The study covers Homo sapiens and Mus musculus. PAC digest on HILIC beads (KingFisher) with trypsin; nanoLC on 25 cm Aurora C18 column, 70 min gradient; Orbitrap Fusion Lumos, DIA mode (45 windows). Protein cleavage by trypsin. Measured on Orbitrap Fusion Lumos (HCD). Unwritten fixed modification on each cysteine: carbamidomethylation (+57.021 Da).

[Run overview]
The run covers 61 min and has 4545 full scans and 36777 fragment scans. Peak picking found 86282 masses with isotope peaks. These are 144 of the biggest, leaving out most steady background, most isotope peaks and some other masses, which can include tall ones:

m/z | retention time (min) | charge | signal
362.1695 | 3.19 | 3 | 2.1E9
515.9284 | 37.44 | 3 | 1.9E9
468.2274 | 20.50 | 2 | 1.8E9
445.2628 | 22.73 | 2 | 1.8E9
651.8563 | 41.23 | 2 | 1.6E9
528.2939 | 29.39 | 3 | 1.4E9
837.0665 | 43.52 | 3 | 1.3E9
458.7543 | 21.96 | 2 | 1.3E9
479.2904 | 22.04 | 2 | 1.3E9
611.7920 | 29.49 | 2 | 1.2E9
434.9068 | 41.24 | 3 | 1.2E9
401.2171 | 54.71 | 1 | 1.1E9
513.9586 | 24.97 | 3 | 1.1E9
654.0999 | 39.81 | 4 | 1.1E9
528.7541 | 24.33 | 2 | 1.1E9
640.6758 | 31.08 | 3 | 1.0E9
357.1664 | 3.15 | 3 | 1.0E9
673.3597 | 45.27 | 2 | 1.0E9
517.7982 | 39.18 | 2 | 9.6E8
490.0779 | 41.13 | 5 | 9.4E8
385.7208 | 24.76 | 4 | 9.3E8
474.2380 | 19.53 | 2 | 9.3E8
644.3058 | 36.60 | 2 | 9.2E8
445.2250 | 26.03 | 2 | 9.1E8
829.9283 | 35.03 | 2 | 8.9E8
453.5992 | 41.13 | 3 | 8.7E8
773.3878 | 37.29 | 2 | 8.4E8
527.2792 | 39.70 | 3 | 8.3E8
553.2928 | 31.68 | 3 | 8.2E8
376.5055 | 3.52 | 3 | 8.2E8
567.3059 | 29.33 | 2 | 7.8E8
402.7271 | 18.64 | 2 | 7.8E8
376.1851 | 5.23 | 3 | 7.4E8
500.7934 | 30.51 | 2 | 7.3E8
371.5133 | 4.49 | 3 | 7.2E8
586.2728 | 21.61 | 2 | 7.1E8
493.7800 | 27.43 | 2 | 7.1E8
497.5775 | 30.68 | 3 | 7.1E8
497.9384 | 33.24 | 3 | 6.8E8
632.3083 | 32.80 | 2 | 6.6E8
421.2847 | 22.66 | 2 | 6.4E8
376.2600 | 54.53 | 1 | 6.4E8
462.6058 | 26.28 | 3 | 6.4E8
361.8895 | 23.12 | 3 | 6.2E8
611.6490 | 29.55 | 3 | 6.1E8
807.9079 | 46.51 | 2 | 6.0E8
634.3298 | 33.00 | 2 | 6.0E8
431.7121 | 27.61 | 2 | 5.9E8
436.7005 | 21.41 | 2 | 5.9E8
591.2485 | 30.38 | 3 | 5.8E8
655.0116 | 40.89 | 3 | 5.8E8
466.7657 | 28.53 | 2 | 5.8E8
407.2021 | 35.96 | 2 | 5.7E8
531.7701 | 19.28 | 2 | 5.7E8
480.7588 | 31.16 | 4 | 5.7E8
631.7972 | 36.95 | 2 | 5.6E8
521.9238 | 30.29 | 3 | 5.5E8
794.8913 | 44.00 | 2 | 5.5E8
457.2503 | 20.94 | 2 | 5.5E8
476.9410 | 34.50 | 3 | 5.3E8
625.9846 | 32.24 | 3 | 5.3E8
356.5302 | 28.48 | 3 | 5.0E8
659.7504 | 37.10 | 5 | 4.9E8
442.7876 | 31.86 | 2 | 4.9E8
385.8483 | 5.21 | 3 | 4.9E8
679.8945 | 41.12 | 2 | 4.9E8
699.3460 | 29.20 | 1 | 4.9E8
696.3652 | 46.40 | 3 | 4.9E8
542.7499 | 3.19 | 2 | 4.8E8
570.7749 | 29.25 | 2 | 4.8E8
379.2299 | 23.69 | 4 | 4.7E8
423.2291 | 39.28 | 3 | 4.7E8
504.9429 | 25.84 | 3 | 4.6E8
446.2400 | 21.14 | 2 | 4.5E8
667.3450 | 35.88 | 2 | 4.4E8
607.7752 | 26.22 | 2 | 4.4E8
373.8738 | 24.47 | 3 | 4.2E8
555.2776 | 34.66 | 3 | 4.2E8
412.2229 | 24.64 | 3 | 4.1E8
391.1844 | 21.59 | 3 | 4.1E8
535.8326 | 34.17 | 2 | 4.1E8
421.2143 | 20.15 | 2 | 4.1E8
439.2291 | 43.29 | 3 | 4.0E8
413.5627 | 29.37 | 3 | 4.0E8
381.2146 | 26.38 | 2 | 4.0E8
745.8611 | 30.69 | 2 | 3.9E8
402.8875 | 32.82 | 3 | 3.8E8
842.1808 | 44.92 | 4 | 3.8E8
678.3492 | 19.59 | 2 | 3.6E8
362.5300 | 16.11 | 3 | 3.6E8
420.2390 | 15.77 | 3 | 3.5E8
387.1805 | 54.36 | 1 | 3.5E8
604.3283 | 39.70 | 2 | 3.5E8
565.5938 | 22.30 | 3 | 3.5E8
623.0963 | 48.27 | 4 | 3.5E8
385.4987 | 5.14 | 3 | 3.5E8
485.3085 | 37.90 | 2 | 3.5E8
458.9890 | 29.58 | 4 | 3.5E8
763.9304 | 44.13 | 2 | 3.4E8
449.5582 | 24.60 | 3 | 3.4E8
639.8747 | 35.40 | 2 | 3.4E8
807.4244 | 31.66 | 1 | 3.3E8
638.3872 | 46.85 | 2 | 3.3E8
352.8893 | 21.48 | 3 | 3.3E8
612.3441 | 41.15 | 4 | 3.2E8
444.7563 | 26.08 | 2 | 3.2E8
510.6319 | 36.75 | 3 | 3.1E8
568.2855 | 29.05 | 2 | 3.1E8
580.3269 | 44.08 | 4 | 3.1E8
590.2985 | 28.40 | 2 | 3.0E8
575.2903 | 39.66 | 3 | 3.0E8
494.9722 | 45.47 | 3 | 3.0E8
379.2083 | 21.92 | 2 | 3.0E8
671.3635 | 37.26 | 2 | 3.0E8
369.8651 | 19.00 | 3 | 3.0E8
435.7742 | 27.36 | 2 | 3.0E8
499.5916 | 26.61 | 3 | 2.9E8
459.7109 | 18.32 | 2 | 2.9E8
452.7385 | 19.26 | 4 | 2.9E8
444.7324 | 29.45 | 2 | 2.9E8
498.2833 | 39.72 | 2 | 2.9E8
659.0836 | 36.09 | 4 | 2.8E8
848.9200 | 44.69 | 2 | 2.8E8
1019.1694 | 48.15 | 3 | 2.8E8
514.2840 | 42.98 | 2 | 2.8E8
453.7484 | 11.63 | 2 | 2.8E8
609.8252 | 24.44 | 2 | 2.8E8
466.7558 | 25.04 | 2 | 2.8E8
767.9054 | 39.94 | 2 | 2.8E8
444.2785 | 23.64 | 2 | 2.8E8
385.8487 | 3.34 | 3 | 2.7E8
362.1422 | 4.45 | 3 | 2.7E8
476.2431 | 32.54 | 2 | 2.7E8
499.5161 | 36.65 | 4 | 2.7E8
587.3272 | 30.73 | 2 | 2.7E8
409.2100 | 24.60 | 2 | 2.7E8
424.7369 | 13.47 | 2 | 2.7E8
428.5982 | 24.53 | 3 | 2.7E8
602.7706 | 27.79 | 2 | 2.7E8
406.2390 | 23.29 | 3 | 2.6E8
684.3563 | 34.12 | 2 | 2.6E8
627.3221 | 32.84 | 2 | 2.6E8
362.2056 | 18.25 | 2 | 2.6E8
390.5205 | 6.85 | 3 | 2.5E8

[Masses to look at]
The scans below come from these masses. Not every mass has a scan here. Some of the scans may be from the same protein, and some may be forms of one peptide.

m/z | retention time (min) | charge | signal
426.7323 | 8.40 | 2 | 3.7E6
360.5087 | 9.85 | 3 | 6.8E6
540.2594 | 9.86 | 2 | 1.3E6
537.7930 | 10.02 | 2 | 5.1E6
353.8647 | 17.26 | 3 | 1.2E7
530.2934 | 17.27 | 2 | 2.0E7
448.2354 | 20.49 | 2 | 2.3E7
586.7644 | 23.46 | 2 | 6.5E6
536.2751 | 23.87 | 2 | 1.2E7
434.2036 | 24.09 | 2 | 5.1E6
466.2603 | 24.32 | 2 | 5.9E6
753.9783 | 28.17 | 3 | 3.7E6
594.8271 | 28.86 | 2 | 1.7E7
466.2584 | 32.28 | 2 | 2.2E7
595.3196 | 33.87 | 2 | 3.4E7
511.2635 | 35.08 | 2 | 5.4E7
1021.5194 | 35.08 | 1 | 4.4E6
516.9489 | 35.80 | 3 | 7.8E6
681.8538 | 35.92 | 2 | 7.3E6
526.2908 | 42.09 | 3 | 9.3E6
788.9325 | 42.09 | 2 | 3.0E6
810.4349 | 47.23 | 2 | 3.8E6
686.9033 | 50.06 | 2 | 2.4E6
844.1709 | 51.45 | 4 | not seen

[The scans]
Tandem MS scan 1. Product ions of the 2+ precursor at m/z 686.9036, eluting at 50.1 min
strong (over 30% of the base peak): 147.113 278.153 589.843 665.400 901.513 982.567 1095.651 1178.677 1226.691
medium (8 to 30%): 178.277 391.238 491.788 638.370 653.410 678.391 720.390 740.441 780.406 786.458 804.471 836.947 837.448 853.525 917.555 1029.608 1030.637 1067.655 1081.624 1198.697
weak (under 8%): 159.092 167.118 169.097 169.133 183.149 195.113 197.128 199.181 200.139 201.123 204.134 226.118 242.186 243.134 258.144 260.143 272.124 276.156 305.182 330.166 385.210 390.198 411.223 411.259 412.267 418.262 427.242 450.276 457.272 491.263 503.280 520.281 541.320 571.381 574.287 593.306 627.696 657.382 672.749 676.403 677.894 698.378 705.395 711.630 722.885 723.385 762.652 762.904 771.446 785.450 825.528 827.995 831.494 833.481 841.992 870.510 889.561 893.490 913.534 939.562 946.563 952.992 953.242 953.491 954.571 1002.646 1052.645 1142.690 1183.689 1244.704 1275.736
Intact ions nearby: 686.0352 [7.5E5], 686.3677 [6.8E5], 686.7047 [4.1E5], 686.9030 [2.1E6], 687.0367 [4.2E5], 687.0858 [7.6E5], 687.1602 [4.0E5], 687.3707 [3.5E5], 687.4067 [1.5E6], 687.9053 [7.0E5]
Proposed peptide: [+43.0058]-NLRILSLELMK
Confidence in the match: 0.65
Alternative assignments: something unlisted [0.35]
Source protein: Hyaluronan mediated motility receptor (HMMR, O75330), if the peptide is right
Ions assigned: 147.113 = y1 +K | 278.153 = y2 +M | 391.238 = y3 +L | 520.281 = y4 +E | 720.390 = y6 +SL | 833.481 = y7 +L | 946.563 = y8 +I | 427.242 = b3 +[+43.0058]-NLR | 653.410 = b5 +IL | 740.441 = b6 +S | 853.525 = b7 +L | 982.567 = b8 +E | 491.788 = b8++ | 1095.651 = b9 +L | 1226.691 = b10 +M | 260.143 = y2-H2O | 418.262 = b7-H2O++ | 825.528 = a7 | 954.571 = a8 | 1067.655 = a9 | 1198.697 = a10 | 677.894 = p-H2O++ | 678.391 = p-NH3++ | 201.123 = internal LS | 243.134 = internal LE | 330.166 = internal SLE

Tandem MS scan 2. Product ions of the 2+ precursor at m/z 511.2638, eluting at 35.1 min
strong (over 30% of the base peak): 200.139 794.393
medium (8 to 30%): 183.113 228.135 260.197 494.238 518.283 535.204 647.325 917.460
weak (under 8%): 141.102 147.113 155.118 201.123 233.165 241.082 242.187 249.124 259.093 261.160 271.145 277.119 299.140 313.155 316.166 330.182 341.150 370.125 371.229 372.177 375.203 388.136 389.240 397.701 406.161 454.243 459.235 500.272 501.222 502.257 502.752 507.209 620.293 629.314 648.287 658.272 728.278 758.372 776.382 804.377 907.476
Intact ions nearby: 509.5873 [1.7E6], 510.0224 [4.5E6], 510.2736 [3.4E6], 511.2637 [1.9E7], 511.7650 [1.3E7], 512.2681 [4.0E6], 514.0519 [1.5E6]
Proposed peptide: NLFEEELK
Confidence in the match: 0.99
Source protein: Hyaluronan mediated motility receptor (HMMR, O75330)
Ions assigned: 147.113 = y1 +K | 260.197 = y2 +L | 389.240 = y3 +E | 518.283 = y4 +E | 647.325 = y5 +E | 794.393 = y6 +F | 397.701 = y6++ | 907.476 = y7 +L | 454.243 = y7++ | 228.135 = b2 +NL | 375.203 = b3 +F | 242.187 = y2-H2O | 371.229 = y3-H2O | 500.272 = y4-H2O | 629.314 = y5-H2O | 776.382 = y6-H2O | 200.139 = a2 | 502.257 = p-H2O++ | 502.752 = p-NH3++ | 233.165 = internal LF-CO | 241.082 = internal EE-H2O | 249.124 = internal FE-CO | 259.093 = internal EE | 261.160 = internal LF | 277.119 = internal FE | 370.125 = internal EEE-H2O | 372.177 = internal EEL | 388.136 = internal EEE | 406.161 = internal FEE | 501.222 = internal EEEL | 535.204 = internal FEEE

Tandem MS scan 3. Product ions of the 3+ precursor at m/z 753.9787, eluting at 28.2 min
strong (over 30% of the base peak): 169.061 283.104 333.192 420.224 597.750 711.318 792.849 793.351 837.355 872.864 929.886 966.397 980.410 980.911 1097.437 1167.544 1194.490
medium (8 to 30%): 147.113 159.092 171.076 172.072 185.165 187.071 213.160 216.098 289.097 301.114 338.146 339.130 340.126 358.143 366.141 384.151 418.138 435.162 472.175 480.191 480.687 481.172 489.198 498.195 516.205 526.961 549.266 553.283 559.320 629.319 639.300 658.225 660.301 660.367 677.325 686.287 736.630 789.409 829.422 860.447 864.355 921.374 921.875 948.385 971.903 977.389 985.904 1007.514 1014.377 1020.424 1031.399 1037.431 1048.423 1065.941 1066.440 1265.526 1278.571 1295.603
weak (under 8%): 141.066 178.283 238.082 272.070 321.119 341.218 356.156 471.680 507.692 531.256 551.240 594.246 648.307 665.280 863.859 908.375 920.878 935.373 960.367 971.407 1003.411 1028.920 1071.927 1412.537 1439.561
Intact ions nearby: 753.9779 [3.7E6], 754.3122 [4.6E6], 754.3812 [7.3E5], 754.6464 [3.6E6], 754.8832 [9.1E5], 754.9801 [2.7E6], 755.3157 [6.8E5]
Proposed peptide: EGNTNCYRAPMECQESWK
Confidence in the match: 0.99
Source protein: Hyaluronan mediated motility receptor (HMMR, O75330)
Ions assigned: 147.113 = y1 +K | 333.192 = y2 +W | 420.224 = y3 +S | 549.266 = y4 +E | 677.325 = y5 +Q | 837.355 = y6 +C | 966.397 = y7 +E | 1097.437 = y8 +M | 1194.490 = y9 +P | 597.750 = y9++ | 1265.526 = y10 +A | 711.318 = y11++ +R | 792.849 = y12++ +Y | 872.864 = y13++ +C | 929.886 = y14++ +N | 980.410 = y15++ +T | 1037.431 = y16++ +N | 1065.941 = y17++ +G | 187.071 = b2 +EG | 301.114 = b3 +N | 516.205 = b5 +TN | 1066.440 = b9 | 531.256 = y4-H2O | 660.301 = y5-NH3 | 948.385 = y7-H2O | 863.859 = y13-H2O++ | 864.355 = y13-NH3++ | 920.878 = y14-H2O++ | 921.374 = y14-NH3++ | 971.407 = y15-H2O++ | 971.903 = y15-NH3++ | 1028.920 = y16-NH3++ | 169.061 = b2-H2O | 283.104 = b3-H2O | 384.151 = b4-H2O | 658.225 = b6-H2O | 977.389 = b8-H2O | 489.198 = b8-H2O++ | 1048.423 = b9-H2O | 172.072 = internal GN | 216.098 = internal NT | 289.097 = internal CQ | 358.143 = internal PME | 418.138 = internal ECQ | 551.240 = internal CYRA | 594.246 = internal NCYR | 159.092 = Imm-W | 793.351 = y12++ M+1 | 921.875 = y14-NH3++ M+1 | 980.911 = y15++ M+1

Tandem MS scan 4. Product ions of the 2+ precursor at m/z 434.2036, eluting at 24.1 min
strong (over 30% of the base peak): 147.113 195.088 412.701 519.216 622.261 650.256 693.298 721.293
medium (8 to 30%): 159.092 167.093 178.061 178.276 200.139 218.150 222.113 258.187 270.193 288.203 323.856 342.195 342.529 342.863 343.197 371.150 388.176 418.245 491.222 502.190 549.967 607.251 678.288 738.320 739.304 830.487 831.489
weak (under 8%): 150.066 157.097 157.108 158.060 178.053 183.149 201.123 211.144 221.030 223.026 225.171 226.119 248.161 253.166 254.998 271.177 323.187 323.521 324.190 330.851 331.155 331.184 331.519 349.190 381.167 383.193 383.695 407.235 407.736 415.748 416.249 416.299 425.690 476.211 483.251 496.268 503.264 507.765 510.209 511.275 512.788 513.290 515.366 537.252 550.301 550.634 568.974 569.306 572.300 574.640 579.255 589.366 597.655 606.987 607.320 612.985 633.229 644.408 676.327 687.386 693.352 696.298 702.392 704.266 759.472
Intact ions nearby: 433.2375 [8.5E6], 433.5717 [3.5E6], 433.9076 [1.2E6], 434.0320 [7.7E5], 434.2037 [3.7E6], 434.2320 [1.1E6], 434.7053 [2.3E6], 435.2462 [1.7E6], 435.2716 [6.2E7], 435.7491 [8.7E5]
Proposed peptide: [+43.0058]-MRGMMAK
Confidence in the match: 0.90
Source protein: Hyaluronan mediated motility receptor (HMMR, O75330)
Ions assigned: 147.113 = y1 +K | 218.150 = y2 +A | 349.190 = y3 +M | 537.252 = y5 +GM | 693.352 = y6 +R | 331.155 = b2 +[+43.0058]-MR | 388.176 = b3 +G | 519.216 = b4 +M | 650.256 = b5 +M | 721.293 = b6 +A | 200.139 = y2-H2O | 201.123 = y2-NH3 | 676.327 = y6-NH3 | 371.150 = b3-NH3 | 502.190 = b4-NH3 | 633.229 = b5-NH3 | 704.266 = b6-NH3 | 491.222 = a4 | 622.261 = a5 | 693.298 = a6 | 425.690 = p-NH3++ | 476.211 = internal RGMM

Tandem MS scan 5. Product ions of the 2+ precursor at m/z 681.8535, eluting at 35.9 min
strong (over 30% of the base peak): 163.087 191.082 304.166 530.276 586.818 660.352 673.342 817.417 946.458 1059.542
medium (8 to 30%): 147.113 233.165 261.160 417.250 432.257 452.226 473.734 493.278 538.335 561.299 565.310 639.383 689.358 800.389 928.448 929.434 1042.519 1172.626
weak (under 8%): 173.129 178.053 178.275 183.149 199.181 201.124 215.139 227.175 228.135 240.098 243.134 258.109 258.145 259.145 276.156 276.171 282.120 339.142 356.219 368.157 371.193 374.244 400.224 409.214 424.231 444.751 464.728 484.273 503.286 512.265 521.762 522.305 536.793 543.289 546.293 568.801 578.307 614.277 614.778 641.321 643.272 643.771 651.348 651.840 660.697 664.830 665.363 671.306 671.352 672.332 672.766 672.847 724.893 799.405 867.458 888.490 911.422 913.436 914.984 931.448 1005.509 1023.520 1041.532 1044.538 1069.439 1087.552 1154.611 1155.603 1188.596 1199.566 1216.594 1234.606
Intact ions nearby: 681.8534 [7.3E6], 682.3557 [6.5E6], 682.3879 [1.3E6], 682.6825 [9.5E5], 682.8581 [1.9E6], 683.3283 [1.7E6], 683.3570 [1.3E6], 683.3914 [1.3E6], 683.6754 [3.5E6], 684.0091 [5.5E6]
Proposed peptide: [+43.0058]-FILEQQEREK
Confidence in the match: 0.85
Alternative assignments: something unlisted [0.15]
Source protein: Hyaluronan mediated motility receptor (HMMR, O75330)
Ions assigned: 147.113 = y1 +K | 276.156 = y2 +E | 432.257 = y3 +R | 561.299 = y4 +E | 689.358 = y5 +Q | 817.417 = y6 +Q | 409.214 = y6++ | 946.458 = y7 +E | 473.734 = y7++ | 1059.542 = y8 +L | 530.276 = y8++ | 1172.626 = y9 +I | 586.818 = y9++ | 191.082 = b1 +[+43.0058]-F | 304.166 = b2 +I | 417.250 = b3 +L | 546.293 = b4 +E | 931.448 = b7 +QQE | 1087.552 = b8 +R | 1216.594 = b9 +E | 258.145 = y2-H2O | 543.289 = y4-H2O | 671.352 = y5-H2O | 672.332 = y5-NH3 | 799.405 = y6-H2O | 800.389 = y6-NH3 | 928.448 = y7-H2O | 929.434 = y7-NH3 | 464.728 = y7-H2O++ | 1041.532 = y8-H2O | 1042.519 = y8-NH3 | 521.762 = y8-NH3++ | 1154.611 = y9-H2O | 1155.603 = y9-NH3 | 578.307 = y9-NH3++ | 913.436 = b7-H2O | 1199.566 = b9-NH3 | 163.087 = a1 | 276.171 = a2 | 1188.596 = a9 | 672.847 = p-H2O++ | 673.342 = p-NH3++ | 199.181 = internal IL-CO | 215.139 = internal LE-CO | 227.175 = internal IL | 240.098 = internal EQ-H2O | 243.134 = internal LE | 258.109 = internal EQ | 356.219 = internal ILE | 371.193 = internal LEQ

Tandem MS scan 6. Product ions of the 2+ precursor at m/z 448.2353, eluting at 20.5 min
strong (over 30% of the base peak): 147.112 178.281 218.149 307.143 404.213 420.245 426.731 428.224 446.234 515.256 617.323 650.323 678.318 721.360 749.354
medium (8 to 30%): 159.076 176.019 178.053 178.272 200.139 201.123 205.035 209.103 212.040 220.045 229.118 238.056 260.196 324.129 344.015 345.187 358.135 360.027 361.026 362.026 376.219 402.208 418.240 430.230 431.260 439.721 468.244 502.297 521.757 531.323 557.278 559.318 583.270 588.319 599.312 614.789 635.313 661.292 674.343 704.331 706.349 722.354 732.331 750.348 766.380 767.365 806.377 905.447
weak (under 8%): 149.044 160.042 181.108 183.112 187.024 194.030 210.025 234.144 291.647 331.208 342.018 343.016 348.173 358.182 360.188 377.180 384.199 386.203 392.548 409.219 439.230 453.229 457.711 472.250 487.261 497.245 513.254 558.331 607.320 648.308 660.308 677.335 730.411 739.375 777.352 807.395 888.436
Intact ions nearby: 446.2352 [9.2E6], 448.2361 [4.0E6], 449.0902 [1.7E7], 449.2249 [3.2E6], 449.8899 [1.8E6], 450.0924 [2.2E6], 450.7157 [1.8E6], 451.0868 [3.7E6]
Proposed peptide: [+43.0058]-IRDSYAK
Confidence in the match: 0.90
Source protein: Hyaluronan mediated motility receptor (HMMR, O75330)
Ions assigned: 147.112 = y1 +K | 218.149 = y2 +A | 468.244 = y4 +SY | 583.270 = y5 +D | 739.375 = y6 +R | 428.224 = b3 +[+43.0058]-IRD | 515.256 = b4 +S | 678.318 = b5 +Y | 749.354 = b6 +A | 200.139 = y2-H2O | 201.123 = y2-NH3 | 721.360 = y6-H2O | 497.245 = b4-H2O | 660.308 = b5-H2O | 661.292 = b5-NH3 | 732.331 = b6-NH3 | 487.261 = a4 | 650.323 = a5 | 439.230 = p-H2O++ | 439.721 = p-NH3++

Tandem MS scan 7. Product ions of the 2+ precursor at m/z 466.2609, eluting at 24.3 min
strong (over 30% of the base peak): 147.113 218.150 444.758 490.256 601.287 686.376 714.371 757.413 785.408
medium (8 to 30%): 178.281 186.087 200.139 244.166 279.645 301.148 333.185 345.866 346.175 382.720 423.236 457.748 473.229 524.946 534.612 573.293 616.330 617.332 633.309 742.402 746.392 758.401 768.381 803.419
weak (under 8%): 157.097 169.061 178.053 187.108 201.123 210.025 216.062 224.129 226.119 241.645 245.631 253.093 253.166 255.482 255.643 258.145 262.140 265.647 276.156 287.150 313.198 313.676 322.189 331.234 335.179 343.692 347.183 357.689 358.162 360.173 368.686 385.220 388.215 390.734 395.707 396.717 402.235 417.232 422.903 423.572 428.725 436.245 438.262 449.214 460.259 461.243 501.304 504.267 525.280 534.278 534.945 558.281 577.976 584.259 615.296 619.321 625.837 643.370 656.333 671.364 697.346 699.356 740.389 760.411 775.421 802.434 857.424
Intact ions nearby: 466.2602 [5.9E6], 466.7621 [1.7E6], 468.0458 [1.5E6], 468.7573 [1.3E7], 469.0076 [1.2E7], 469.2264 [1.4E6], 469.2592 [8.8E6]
Proposed peptide: [+43.0058]-LRCQLAK
Confidence in the match: 0.90
Source protein: Hyaluronan mediated motility receptor (HMMR, O75330)
Ions assigned: 147.113 = y1 +K | 218.150 = y2 +A | 331.234 = y3 +L | 619.321 = y5 +CQ | 775.421 = y6 +R | 388.215 = y6++ | 157.097 = b1 +[+43.0058]-L | 313.198 = b2 +R | 473.229 = b3 +C | 601.287 = b4 +Q | 301.148 = b4++ | 714.371 = b5 +L | 357.689 = b5++ | 785.408 = b6 +A | 200.139 = y2-H2O | 201.123 = y2-NH3 | 758.401 = y6-NH3 | 584.259 = b4-NH3 | 697.346 = b5-NH3 | 768.381 = b6-NH3 | 573.293 = a4 | 686.376 = a5 | 757.413 = a6 | 457.748 = p-NH3++ | 558.281 = internal RCQL

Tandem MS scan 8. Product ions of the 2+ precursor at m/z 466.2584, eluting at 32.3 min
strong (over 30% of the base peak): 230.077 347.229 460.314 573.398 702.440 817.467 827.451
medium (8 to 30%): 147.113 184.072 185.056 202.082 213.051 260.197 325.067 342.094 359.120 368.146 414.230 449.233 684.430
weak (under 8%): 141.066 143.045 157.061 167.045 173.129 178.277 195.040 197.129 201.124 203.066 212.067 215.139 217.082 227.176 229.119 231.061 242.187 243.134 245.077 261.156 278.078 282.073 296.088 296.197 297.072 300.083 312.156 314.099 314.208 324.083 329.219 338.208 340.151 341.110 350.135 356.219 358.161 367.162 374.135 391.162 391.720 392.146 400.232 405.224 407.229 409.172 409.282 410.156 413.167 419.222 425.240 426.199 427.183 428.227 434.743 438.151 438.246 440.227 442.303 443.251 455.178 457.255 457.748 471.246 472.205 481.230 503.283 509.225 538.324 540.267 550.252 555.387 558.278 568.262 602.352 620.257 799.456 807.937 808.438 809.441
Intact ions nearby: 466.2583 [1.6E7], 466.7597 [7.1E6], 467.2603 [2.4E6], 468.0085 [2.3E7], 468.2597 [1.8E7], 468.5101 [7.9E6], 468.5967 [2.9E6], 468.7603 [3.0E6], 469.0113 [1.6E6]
Proposed peptide: NDEILSLK
Confidence in the match: 0.99
Source protein: Hyaluronan mediated motility receptor (HMMR, O75330)
Ions assigned: 147.113 = y1 +K | 260.197 = y2 +L | 347.229 = y3 +S | 460.314 = y4 +L | 573.398 = y5 +I | 702.440 = y6 +E | 817.467 = y7 +D | 230.077 = b2 +ND | 359.120 = b3 +E | 472.205 = b4 +I | 242.187 = y2-H2O | 329.219 = y3-H2O | 442.303 = y4-H2O | 555.387 = y5-H2O | 684.430 = y6-H2O | 799.456 = y7-H2O | 400.232 = y7-H2O++ | 212.067 = b2-H2O | 213.051 = b2-NH3 | 341.110 = b3-H2O | 342.094 = b3-NH3 | 455.178 = b4-NH3 | 568.262 = b5-NH3 | 202.082 = a2 | 457.255 = p-H2O++ | 457.748 = p-NH3++ | 173.129 = internal LS-CO | 201.124 = internal LS | 215.139 = internal EI-CO | 217.082 = internal DE-CO | 227.176 = internal IL | 243.134 = internal EI | 245.077 = internal DE | 296.197 = internal ILS-H2O | 314.208 = internal ILS | 338.208 = internal EIL-H2O | 340.151 = internal DEI-H2O | 356.219 = internal EIL | 358.161 = internal DEI | 443.251 = internal EILS | 471.246 = internal DEIL

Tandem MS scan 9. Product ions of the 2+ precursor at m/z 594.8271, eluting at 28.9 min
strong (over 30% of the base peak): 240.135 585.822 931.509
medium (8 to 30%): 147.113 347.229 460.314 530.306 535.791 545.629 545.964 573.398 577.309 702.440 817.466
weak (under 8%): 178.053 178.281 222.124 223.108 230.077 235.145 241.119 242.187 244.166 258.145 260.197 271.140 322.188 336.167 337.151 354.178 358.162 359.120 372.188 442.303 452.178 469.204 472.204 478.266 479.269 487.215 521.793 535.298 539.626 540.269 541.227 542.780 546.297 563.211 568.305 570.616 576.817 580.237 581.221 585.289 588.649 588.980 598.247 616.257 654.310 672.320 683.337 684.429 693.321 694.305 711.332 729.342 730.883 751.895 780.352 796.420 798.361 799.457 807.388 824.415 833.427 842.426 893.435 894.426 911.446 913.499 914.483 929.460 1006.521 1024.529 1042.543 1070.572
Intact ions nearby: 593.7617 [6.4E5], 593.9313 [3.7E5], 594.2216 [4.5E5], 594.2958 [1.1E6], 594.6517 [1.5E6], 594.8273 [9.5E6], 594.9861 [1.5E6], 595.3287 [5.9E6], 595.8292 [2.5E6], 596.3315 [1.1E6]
Against scan 8, the neutral mass is about 257.14 Da heavier. Shared peaks include that scan's y1, y2, y3, y4, y5, y6 and y7. Moved by the same mass: that scan's b2 to 487.215 (b4 here), b3 to 616.257 (b5 here), b4 to 729.342 (b6 here).
Proposed peptide: EKNDEILSLK
Confidence in the match: 0.99
Source protein: Hyaluronan mediated motility receptor (HMMR, O75330)
Ions assigned: 147.113 = y1 +K | 260.197 = y2 +L | 347.229 = y3 +S | 460.314 = y4 +L | 573.398 = y5 +I | 702.440 = y6 +E | 817.466 = y7 +D | 931.509 = y8 +N | 530.306 = y9++ +K | 258.145 = b2 +EK | 372.188 = b3 +N | 487.215 = b4 +D | 616.257 = b5 +E | 729.342 = b6 +I | 842.426 = b7 +L | 929.460 = b8 +S | 1042.543 = b9 +L | 242.187 = y2-H2O | 442.303 = y4-H2O | 684.429 = y6-H2O | 799.457 = y7-H2O | 913.499 = y8-H2O | 914.483 = y8-NH3 | 521.793 = y9-NH3++ | 240.135 = b2-H2O | 241.119 = b2-NH3 | 354.178 = b3-H2O | 469.204 = b4-H2O | 598.247 = b5-H2O | 711.332 = b6-H2O | 824.415 = b7-H2O | 911.446 = b8-H2O | 1024.529 = b9-H2O | 585.822 = p-H2O++ | 230.077 = internal ND | 358.162 = internal DEI | 359.120 = internal NDE | 472.204 = internal NDEI

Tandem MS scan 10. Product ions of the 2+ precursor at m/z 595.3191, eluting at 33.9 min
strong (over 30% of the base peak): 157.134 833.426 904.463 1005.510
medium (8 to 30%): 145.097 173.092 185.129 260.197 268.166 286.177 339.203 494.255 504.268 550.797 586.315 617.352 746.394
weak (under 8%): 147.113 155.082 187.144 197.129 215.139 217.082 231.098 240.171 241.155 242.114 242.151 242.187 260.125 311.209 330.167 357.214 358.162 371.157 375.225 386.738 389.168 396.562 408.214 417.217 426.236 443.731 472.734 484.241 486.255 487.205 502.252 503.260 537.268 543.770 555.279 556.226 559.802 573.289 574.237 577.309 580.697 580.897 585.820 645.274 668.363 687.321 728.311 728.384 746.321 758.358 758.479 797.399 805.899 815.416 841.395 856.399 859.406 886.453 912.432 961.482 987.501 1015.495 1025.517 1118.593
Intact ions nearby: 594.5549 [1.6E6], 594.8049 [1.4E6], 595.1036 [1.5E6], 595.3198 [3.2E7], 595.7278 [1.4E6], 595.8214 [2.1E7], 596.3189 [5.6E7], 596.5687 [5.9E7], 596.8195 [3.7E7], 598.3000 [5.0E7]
Proposed peptide: ALTASEIEDLK
Confidence in the match: 0.99
Source protein: Hyaluronan mediated motility receptor (HMMR, O75330)
Ions assigned: 147.113 = y1 +K | 260.197 = y2 +L | 375.225 = y3 +D | 504.268 = y4 +E | 617.352 = y5 +I | 746.394 = y6 +E | 833.426 = y7 +S | 417.217 = y7++ | 904.463 = y8 +A | 1005.510 = y9 +T | 503.260 = y9++ | 1118.593 = y10 +L | 559.802 = y10++ | 185.129 = b2 +AL | 286.177 = b3 +T | 357.214 = b4 +A | 573.289 = b6 +SE | 815.416 = b8 +IE | 242.187 = y2-H2O | 486.255 = y4-H2O | 728.384 = y6-H2O | 408.214 = y7-H2O++ | 886.453 = y8-H2O | 443.731 = y8-H2O++ | 987.501 = y9-H2O | 494.255 = y9-H2O++ | 550.797 = y10-H2O++ | 268.166 = b3-H2O | 339.203 = b4-H2O | 426.236 = b5-H2O | 555.279 = b6-H2O | 668.363 = b7-H2O | 797.399 = b8-H2O | 912.432 = b9-H2O | 1025.517 = b10-H2O | 157.134 = a2 | 586.315 = p-H2O++ | 145.097 = internal TA-CO | 155.082 = internal TA-H2O | 173.092 = internal TA | 187.144 = internal LT-CO | 197.129 = internal LT-H2O | 215.139 = internal LT | 217.082 = internal SE | 242.114 = internal TAS-H2O | 260.125 = internal TAS | 330.167 = internal SEI | 358.162 = internal IED | 389.168 = internal TASE | 487.205 = internal EIED

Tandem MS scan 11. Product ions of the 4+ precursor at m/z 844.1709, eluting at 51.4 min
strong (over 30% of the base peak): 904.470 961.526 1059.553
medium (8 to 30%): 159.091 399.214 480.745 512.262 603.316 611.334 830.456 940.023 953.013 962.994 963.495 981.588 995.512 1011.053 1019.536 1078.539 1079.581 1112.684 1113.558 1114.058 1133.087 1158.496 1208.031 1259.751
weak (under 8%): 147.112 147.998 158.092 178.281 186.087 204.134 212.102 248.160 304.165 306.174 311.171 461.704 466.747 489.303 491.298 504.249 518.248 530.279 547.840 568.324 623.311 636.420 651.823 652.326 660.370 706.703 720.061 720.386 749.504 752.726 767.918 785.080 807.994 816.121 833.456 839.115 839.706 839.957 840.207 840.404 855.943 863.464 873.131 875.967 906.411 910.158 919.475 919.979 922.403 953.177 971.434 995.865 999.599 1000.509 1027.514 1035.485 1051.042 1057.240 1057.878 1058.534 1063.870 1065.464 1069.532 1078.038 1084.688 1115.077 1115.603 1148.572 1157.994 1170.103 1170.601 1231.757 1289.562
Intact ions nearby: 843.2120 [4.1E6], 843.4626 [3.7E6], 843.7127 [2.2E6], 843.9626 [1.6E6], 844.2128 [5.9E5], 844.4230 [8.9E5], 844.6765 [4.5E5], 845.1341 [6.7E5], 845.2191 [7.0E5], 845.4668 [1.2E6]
Proposed peptide: NAEDVQHQILATESSNQEYVRMLLDLQTK
Confidence in the match: 0.90
Source protein: Hyaluronan mediated motility receptor (HMMR, O75330)
Ions assigned: 147.112 = y1 +K | 248.160 = y2 +T | 489.303 = y4 +LQ | 961.526 = y8 | 875.967 = y14++ | 919.475 = y15++ +S | 962.994 = y16++ +S | 1027.514 = y17++ +E | 1078.038 = y18++ +T | 1113.558 = y19++ +A | 1170.103 = y20++ +L | 186.087 = b2 +NA | 922.403 = b8 | 461.704 = b8++ | 1035.485 = b9 +I | 518.248 = b9++ | 1148.572 = b10 +L | 1069.532 = y18-NH3++ | 651.823 = b12-H2O++ | 652.326 = b12-NH3++ | 158.092 = a2 | 919.979 = y15++ M+1 | 963.495 = y16++ M+1 | 1078.539 = y18++ M+1 | 1114.058 = y19++ M+1 | 1170.601 = y20++ M+1

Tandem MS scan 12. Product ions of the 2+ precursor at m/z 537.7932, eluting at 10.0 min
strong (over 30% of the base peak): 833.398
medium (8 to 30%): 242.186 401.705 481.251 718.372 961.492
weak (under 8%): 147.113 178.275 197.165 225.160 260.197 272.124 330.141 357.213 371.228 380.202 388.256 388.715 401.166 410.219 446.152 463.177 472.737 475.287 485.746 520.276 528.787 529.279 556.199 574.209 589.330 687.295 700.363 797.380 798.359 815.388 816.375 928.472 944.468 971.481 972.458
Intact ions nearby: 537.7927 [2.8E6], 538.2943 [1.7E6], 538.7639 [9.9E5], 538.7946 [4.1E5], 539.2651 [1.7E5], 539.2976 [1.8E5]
Proposed peptide: LKDENSQLK
Confidence in the match: 0.99
Source protein: Hyaluronan mediated motility receptor (HMMR, O75330)
Ions assigned: 147.113 = y1 +K | 260.197 = y2 +L | 388.256 = y3 +Q | 475.287 = y4 +S | 589.330 = y5 +N | 718.372 = y6 +E | 833.398 = y7 +D | 961.492 = y8 +K | 481.251 = y8++ | 242.186 = b2 +LK | 357.213 = b3 +D | 815.388 = b7 | 928.472 = b8 +L | 371.228 = y3-NH3 | 700.363 = y6-H2O | 816.375 = y7-NH3 | 944.468 = y8-NH3 | 472.737 = y8-NH3++ | 225.160 = b2-NH3 | 797.380 = b7-H2O | 798.359 = b7-NH3 | 528.787 = p-H2O++ | 529.279 = p-NH3++ | 330.141 = internal NSQ | 446.152 = internal DENS

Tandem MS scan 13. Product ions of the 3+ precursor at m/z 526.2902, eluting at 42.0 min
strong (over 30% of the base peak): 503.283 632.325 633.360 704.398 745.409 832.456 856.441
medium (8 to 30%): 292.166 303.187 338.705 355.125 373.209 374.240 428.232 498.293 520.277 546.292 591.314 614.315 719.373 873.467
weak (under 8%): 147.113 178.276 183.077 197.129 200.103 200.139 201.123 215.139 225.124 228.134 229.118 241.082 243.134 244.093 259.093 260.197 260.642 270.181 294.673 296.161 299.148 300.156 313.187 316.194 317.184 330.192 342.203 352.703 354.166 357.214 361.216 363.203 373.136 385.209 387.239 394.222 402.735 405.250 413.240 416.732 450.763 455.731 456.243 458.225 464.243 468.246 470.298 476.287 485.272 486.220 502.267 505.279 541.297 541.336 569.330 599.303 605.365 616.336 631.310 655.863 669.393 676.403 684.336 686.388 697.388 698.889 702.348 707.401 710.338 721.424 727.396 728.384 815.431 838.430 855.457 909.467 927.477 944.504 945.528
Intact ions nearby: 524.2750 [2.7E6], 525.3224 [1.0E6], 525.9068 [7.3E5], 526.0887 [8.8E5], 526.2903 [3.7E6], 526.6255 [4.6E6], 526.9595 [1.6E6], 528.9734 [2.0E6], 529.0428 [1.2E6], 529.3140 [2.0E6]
Proposed peptide: YKLDIAQLEENLK
Confidence in the match: 0.99
Source protein: Hyaluronan mediated motility receptor (HMMR, O75330)
Ions assigned: 147.113 = y1 +K | 260.197 = y2 +L | 374.240 = y3 +N | 503.283 = y4 +E | 632.325 = y5 +E | 745.409 = y6 +L | 373.209 = y6++ | 873.467 = y7 +Q | 944.504 = y8 +A | 707.401 = y12++ | 292.166 = b2 +YK | 405.250 = b3 +L | 520.277 = b4 +D | 260.642 = b4++ | 633.360 = b5 +I | 317.184 = b5++ | 704.398 = b6 +A | 352.703 = b6++ | 832.456 = b7 +Q | 416.732 = b7++ | 357.214 = y3-NH3 | 485.272 = y4-H2O | 614.315 = y5-H2O | 727.396 = y6-H2O | 728.384 = y6-NH3 | 855.457 = y7-H2O | 856.441 = y7-NH3 | 428.232 = y7-H2O++ | 927.477 = y8-NH3 | 464.243 = y8-NH3++ | 698.889 = y12-NH3++ | 387.239 = b3-H2O | 502.267 = b4-H2O | 616.336 = b5-NH3 | 686.388 = b6-H2O | 815.431 = b7-NH3 | 605.365 = a5 | 676.403 = a6 | 200.103 = internal AQ | 200.139 = internal NL-CO | 201.123 = internal LD-CO | 215.139 = internal LE-CO | 225.124 = internal LE-H2O | 228.134 = internal NL | 229.118 = internal LD | 241.082 = internal EE-H2O | 243.134 = internal LE | 244.093 = internal EN | 259.093 = internal EE | 300.156 = internal DIA | 313.187 = internal IAQ | 342.203 = internal LDI | 355.125 = internal EEN-H2O | 373.136 = internal EEN | 413.240 = internal LDIA | 470.298 = internal KLDI | 486.220 = internal LEEN

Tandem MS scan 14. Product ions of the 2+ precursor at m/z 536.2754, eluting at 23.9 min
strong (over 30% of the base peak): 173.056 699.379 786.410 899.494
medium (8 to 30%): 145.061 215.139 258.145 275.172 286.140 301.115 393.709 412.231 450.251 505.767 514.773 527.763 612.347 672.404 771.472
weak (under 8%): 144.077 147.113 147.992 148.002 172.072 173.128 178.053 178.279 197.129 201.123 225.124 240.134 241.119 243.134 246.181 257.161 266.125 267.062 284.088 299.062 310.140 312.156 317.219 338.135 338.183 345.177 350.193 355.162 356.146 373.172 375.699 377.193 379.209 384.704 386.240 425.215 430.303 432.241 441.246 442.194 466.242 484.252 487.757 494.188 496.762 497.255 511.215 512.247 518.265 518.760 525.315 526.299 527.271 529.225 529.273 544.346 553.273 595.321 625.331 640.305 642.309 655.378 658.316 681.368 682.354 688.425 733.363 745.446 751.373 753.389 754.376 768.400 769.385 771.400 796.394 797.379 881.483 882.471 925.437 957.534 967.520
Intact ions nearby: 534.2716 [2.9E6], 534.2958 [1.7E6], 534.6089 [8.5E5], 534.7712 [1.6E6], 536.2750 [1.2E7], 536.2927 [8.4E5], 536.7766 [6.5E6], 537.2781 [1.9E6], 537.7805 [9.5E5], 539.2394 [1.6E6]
Proposed peptide: [+43.0058]-ELSSSLHQK
Confidence in the match: 0.90
Source protein: Hyaluronan mediated motility receptor (HMMR, O75330)
Ions assigned: 147.113 = y1 +K | 275.172 = y2 +Q | 412.231 = y3 +H | 525.315 = y4 +L | 612.347 = y5 +S | 699.379 = y6 +S | 350.193 = y6++ | 786.410 = y7 +S | 393.709 = y7++ | 899.494 = y8 +L | 450.251 = y8++ | 173.056 = b1 +[+43.0058]-E | 286.140 = b2 +L | 373.172 = b3 +S | 797.379 = b7 | 925.437 = b8 +Q | 257.161 = y2-H2O | 595.321 = y5-NH3 | 681.368 = y6-H2O | 682.354 = y6-NH3 | 768.400 = y7-H2O | 769.385 = y7-NH3 | 384.704 = y7-H2O++ | 881.483 = y8-H2O | 882.471 = y8-NH3 | 441.246 = y8-H2O++ | 355.162 = b3-H2O | 442.194 = b4-H2O | 529.225 = b5-H2O | 642.309 = b6-H2O | 145.061 = a1 | 258.145 = a2 | 345.177 = a3 | 527.271 = p-H2O++ | 527.763 = p-NH3++ | 173.128 = internal LS-CO | 201.123 = internal LS | 266.125 = internal HQ | 338.183 = internal SLH | 379.209 = internal LHQ | 425.215 = internal SSLH | 466.242 = internal SLHQ

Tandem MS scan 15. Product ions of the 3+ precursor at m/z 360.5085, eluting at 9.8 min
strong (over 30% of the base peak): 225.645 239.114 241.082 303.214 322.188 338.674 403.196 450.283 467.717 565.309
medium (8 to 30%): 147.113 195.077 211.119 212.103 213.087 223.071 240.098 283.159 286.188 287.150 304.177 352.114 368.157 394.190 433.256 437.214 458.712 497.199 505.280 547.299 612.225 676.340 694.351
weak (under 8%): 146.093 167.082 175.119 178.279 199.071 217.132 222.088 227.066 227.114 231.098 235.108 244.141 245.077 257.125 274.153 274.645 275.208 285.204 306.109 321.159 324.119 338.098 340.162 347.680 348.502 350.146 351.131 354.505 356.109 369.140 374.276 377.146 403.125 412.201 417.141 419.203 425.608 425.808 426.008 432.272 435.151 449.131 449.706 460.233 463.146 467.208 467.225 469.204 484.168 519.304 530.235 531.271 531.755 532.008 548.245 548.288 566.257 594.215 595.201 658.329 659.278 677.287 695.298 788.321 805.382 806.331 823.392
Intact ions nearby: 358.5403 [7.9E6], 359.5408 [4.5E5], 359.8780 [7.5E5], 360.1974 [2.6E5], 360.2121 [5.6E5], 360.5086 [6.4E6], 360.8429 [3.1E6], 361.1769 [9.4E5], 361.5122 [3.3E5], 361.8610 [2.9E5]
Proposed peptide: QQEEDFRK
Confidence in the match: 0.99
Source protein: Hyaluronan mediated motility receptor (HMMR, O75330)
Ions assigned: 147.113 = y1 +K | 303.214 = y2 +R | 450.283 = y3 +F | 225.645 = y3++ | 565.309 = y4 +D | 283.159 = y4++ | 694.351 = y5 +E | 347.680 = y5++ | 823.392 = y6 +E | 412.201 = y6++ | 257.125 = b2 +QQ | 467.208 = b7++ | 285.204 = y2-H2O | 286.188 = y2-NH3 | 432.272 = y3-H2O | 433.256 = y3-NH3 | 217.132 = y3-NH3++ | 547.299 = y4-H2O | 548.288 = y4-NH3 | 274.153 = y4-H2O++ | 274.645 = y4-NH3++ | 676.340 = y5-H2O | 338.674 = y5-H2O++ | 805.382 = y6-H2O | 403.196 = y6-H2O++ | 467.225 = y7-H2O++ | 467.717 = y7-NH3++ | 239.114 = b2-H2O | 240.098 = b2-NH3 | 368.157 = b3-H2O | 369.140 = b3-NH3 | 497.199 = b4-H2O | 612.225 = b5-H2O | 354.505 = p-H2O+++ | 227.066 = internal ED-H2O | 245.077 = internal ED | 304.177 = internal FR | 419.203 = internal DFR | 548.245 = internal EDFR

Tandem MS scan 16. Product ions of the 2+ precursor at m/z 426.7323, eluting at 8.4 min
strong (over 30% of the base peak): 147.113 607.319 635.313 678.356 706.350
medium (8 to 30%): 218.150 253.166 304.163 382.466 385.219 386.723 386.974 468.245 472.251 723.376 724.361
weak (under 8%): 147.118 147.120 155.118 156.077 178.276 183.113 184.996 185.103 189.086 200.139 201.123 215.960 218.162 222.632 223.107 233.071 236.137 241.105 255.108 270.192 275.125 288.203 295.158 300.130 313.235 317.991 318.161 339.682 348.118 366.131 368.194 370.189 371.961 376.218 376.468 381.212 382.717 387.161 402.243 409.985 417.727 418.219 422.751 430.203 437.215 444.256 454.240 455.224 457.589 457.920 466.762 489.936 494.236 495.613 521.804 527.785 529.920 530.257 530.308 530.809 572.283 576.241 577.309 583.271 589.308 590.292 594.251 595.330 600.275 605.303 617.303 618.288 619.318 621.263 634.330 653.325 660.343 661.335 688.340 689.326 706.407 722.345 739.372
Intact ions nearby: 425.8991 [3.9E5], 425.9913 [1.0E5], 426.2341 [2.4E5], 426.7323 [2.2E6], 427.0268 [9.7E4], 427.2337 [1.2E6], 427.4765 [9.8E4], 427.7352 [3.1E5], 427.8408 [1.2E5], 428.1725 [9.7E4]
Relative to scan 6, the neutral mass is about 43.01 Da lighter. Recurring here: scan 6's y1, y2, y4, y5 and y6. Shifted by that mass: that scan's b3 to 385.219, b4 to 472.251, b5 to 635.313, b6 to 706.350.
Proposed peptide: IRDSYAK
Confidence in the match: 0.99
Source protein: Hyaluronan mediated motility receptor (HMMR, O75330)
Ions assigned: 147.113 = y1 +K | 218.150 = y2 +A | 381.212 = y3 +Y | 468.245 = y4 +S | 583.271 = y5 +D | 739.372 = y6 +R | 370.189 = y6++ | 270.192 = b2 +IR | 385.219 = b3 +D | 472.251 = b4 +S | 635.313 = b5 +Y | 318.161 = b5++ | 706.350 = b6 +A | 200.139 = y2-H2O | 201.123 = y2-NH3 | 722.345 = y6-NH3 | 253.166 = b2-NH3 | 368.194 = b3-NH3 | 454.240 = b4-H2O | 455.224 = b4-NH3 | 617.303 = b5-H2O | 618.288 = b5-NH3 | 688.340 = b6-H2O | 689.326 = b6-NH3 | 444.256 = a4 | 607.319 = a5 | 678.356 = a6 | 417.727 = p-H2O++ | 418.219 = p-NH3++ | 348.118 = internal DSY-H2O | 366.131 = internal DSY

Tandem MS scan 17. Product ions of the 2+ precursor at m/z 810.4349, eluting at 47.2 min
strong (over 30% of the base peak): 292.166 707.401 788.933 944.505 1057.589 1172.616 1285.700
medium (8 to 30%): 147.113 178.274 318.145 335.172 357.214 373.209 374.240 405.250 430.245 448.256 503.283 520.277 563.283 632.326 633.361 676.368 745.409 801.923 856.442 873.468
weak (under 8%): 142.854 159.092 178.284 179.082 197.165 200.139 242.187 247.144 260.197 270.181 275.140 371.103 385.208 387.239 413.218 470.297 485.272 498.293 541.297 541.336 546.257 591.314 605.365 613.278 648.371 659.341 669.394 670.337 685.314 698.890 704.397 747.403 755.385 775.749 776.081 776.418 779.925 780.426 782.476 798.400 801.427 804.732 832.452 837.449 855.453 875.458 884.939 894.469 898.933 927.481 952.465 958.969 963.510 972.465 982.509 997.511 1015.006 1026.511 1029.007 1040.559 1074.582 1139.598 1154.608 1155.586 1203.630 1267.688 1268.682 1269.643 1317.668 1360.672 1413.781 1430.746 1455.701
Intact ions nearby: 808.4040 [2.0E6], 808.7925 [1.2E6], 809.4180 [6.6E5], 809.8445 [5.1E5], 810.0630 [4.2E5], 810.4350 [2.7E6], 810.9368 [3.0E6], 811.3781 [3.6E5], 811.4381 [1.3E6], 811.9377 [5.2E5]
Compared with scan 13, the neutral mass is about 43.01 Da heavier. Shared peaks include that scan's y3, y4, y5, y6, y6++, y7, y8 and y12++. Shifted by that mass: that scan's b2 to 335.172, b3 to 448.256, b4 to 563.283, b5 to 676.368, b6 to 747.403.
Proposed peptide: [+43.0058]-YKLDIAQLEENLK
Confidence in the match: 0.90
Source protein: Hyaluronan mediated motility receptor (HMMR, O75330)
Ions assigned: 147.113 = y1 +K | 260.197 = y2 +L | 374.240 = y3 +N | 503.283 = y4 +E | 632.326 = y5 +E | 745.409 = y6 +L | 373.209 = y6++ | 873.468 = y7 +Q | 944.505 = y8 +A | 1057.589 = y9 +I | 1172.616 = y10 +D | 1285.700 = y11 +L | 707.401 = y12++ +K | 335.172 = b2 +[+43.0058]-YK | 448.256 = b3 +L | 563.283 = b4 +D | 676.368 = b5 +I | 747.403 = b6 +A | 875.458 = b7 +Q | 1360.672 = b11 | 242.187 = y2-H2O | 357.214 = y3-NH3 | 485.272 = y4-H2O | 855.453 = y7-H2O | 856.442 = y7-NH3 | 927.481 = y8-NH3 | 1040.559 = y9-NH3 | 1154.608 = y10-H2O | 1155.586 = y10-NH3 | 1267.688 = y11-H2O | 1268.682 = y11-NH3 | 698.890 = y12-NH3++ | 318.145 = b2-NH3 | 430.245 = b3-H2O | 546.257 = b4-NH3 | 659.341 = b5-NH3 | 179.082 = a1 | 648.371 = a5 | 801.427 = p-H2O++ | 801.923 = p-NH3++ | 470.297 = internal KLDI

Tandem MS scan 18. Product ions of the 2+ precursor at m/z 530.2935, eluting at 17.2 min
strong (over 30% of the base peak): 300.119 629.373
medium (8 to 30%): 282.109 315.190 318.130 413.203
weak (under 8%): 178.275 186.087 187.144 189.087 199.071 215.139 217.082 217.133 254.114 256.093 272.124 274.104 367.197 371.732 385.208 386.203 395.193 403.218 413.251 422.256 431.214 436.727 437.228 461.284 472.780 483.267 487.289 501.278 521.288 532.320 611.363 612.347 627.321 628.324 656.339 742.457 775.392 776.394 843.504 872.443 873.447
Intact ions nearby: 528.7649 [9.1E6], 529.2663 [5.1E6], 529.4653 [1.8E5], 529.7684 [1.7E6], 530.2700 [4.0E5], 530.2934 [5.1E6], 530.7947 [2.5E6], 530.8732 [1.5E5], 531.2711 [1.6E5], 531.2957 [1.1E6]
Proposed peptide: DTTLPASARK
Confidence in the match: 0.99
Source protein: Hyaluronan mediated motility receptor (HMMR, O75330)
Ions assigned: 461.284 = y4 | 532.320 = y5 +A | 629.373 = y6 +P | 315.190 = y6++ | 742.457 = y7 +L | 371.732 = y7++ | 843.504 = y8 +T | 422.256 = y8++ | 472.780 = y9++ +T | 217.082 = b2 +DT | 318.130 = b3 +T | 431.214 = b4 +L | 611.363 = y6-H2O | 612.347 = y6-NH3 | 413.251 = y8-H2O++ | 199.071 = b2-H2O | 300.119 = b3-H2O | 413.203 = b4-H2O | 189.087 = a2 | 403.218 = a4 | 521.288 = p-H2O++ | 187.144 = internal TL-CO | 215.139 = internal TL | 483.267 = internal PASAR

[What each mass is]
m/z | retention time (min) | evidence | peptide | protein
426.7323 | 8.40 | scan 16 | IRDSYAK | HMMR
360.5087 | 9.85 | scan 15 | QQEEDFRK | HMMR
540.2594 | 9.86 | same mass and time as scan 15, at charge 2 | QQEEDFRK | HMMR
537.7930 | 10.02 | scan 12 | LKDENSQLK | HMMR
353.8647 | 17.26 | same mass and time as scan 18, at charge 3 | DTTLPASARK | HMMR
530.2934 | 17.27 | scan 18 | DTTLPASARK | HMMR
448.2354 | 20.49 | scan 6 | [+43.0058]-IRDSYAK | HMMR
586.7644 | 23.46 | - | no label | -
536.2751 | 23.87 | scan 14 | [+43.0058]-ELSSSLHQK | HMMR
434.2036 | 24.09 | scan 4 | [+43.0058]-MRGMMAK | HMMR
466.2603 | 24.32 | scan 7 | [+43.0058]-LRCQLAK | HMMR
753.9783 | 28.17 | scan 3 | EGNTNCYRAPMECQESWK | HMMR
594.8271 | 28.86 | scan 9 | EKNDEILSLK | HMMR
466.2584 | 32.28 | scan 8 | NDEILSLK | HMMR
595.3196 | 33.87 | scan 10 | ALTASEIEDLK | HMMR
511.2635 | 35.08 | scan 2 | NLFEEELK | HMMR
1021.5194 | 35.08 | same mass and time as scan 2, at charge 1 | NLFEEELK | HMMR
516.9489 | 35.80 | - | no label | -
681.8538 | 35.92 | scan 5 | [+43.0058]-FILEQQEREK | HMMR
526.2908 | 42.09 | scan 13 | YKLDIAQLEENLK | HMMR
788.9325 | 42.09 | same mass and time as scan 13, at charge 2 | YKLDIAQLEENLK | HMMR
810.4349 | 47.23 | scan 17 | [+43.0058]-YKLDIAQLEENLK | HMMR
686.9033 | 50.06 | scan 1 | [+43.0058]-NLRILSLELMK (uncertain) | HMMR, if the peptide is right
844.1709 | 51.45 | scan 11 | NAEDVQHQILATESSNQEYVRMLLDLQTK | HMMR

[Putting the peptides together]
- Scans 2, 3, 4, 5, 6, 7, 8, 9, 10, 11, 12, 13, 14, 15, 16, 17 and 18: 15 peptides of Hyaluronan mediated motility receptor (HMMR, O75330). These scans cover residues 59-68, 181-187, 250-272, 325-334, 351-359, 372-379, 464-474, 490-518, 546-553, 621-627, 644-652, 658-664 and 707-724 of its 724 residues. Scan 1 may belong here too.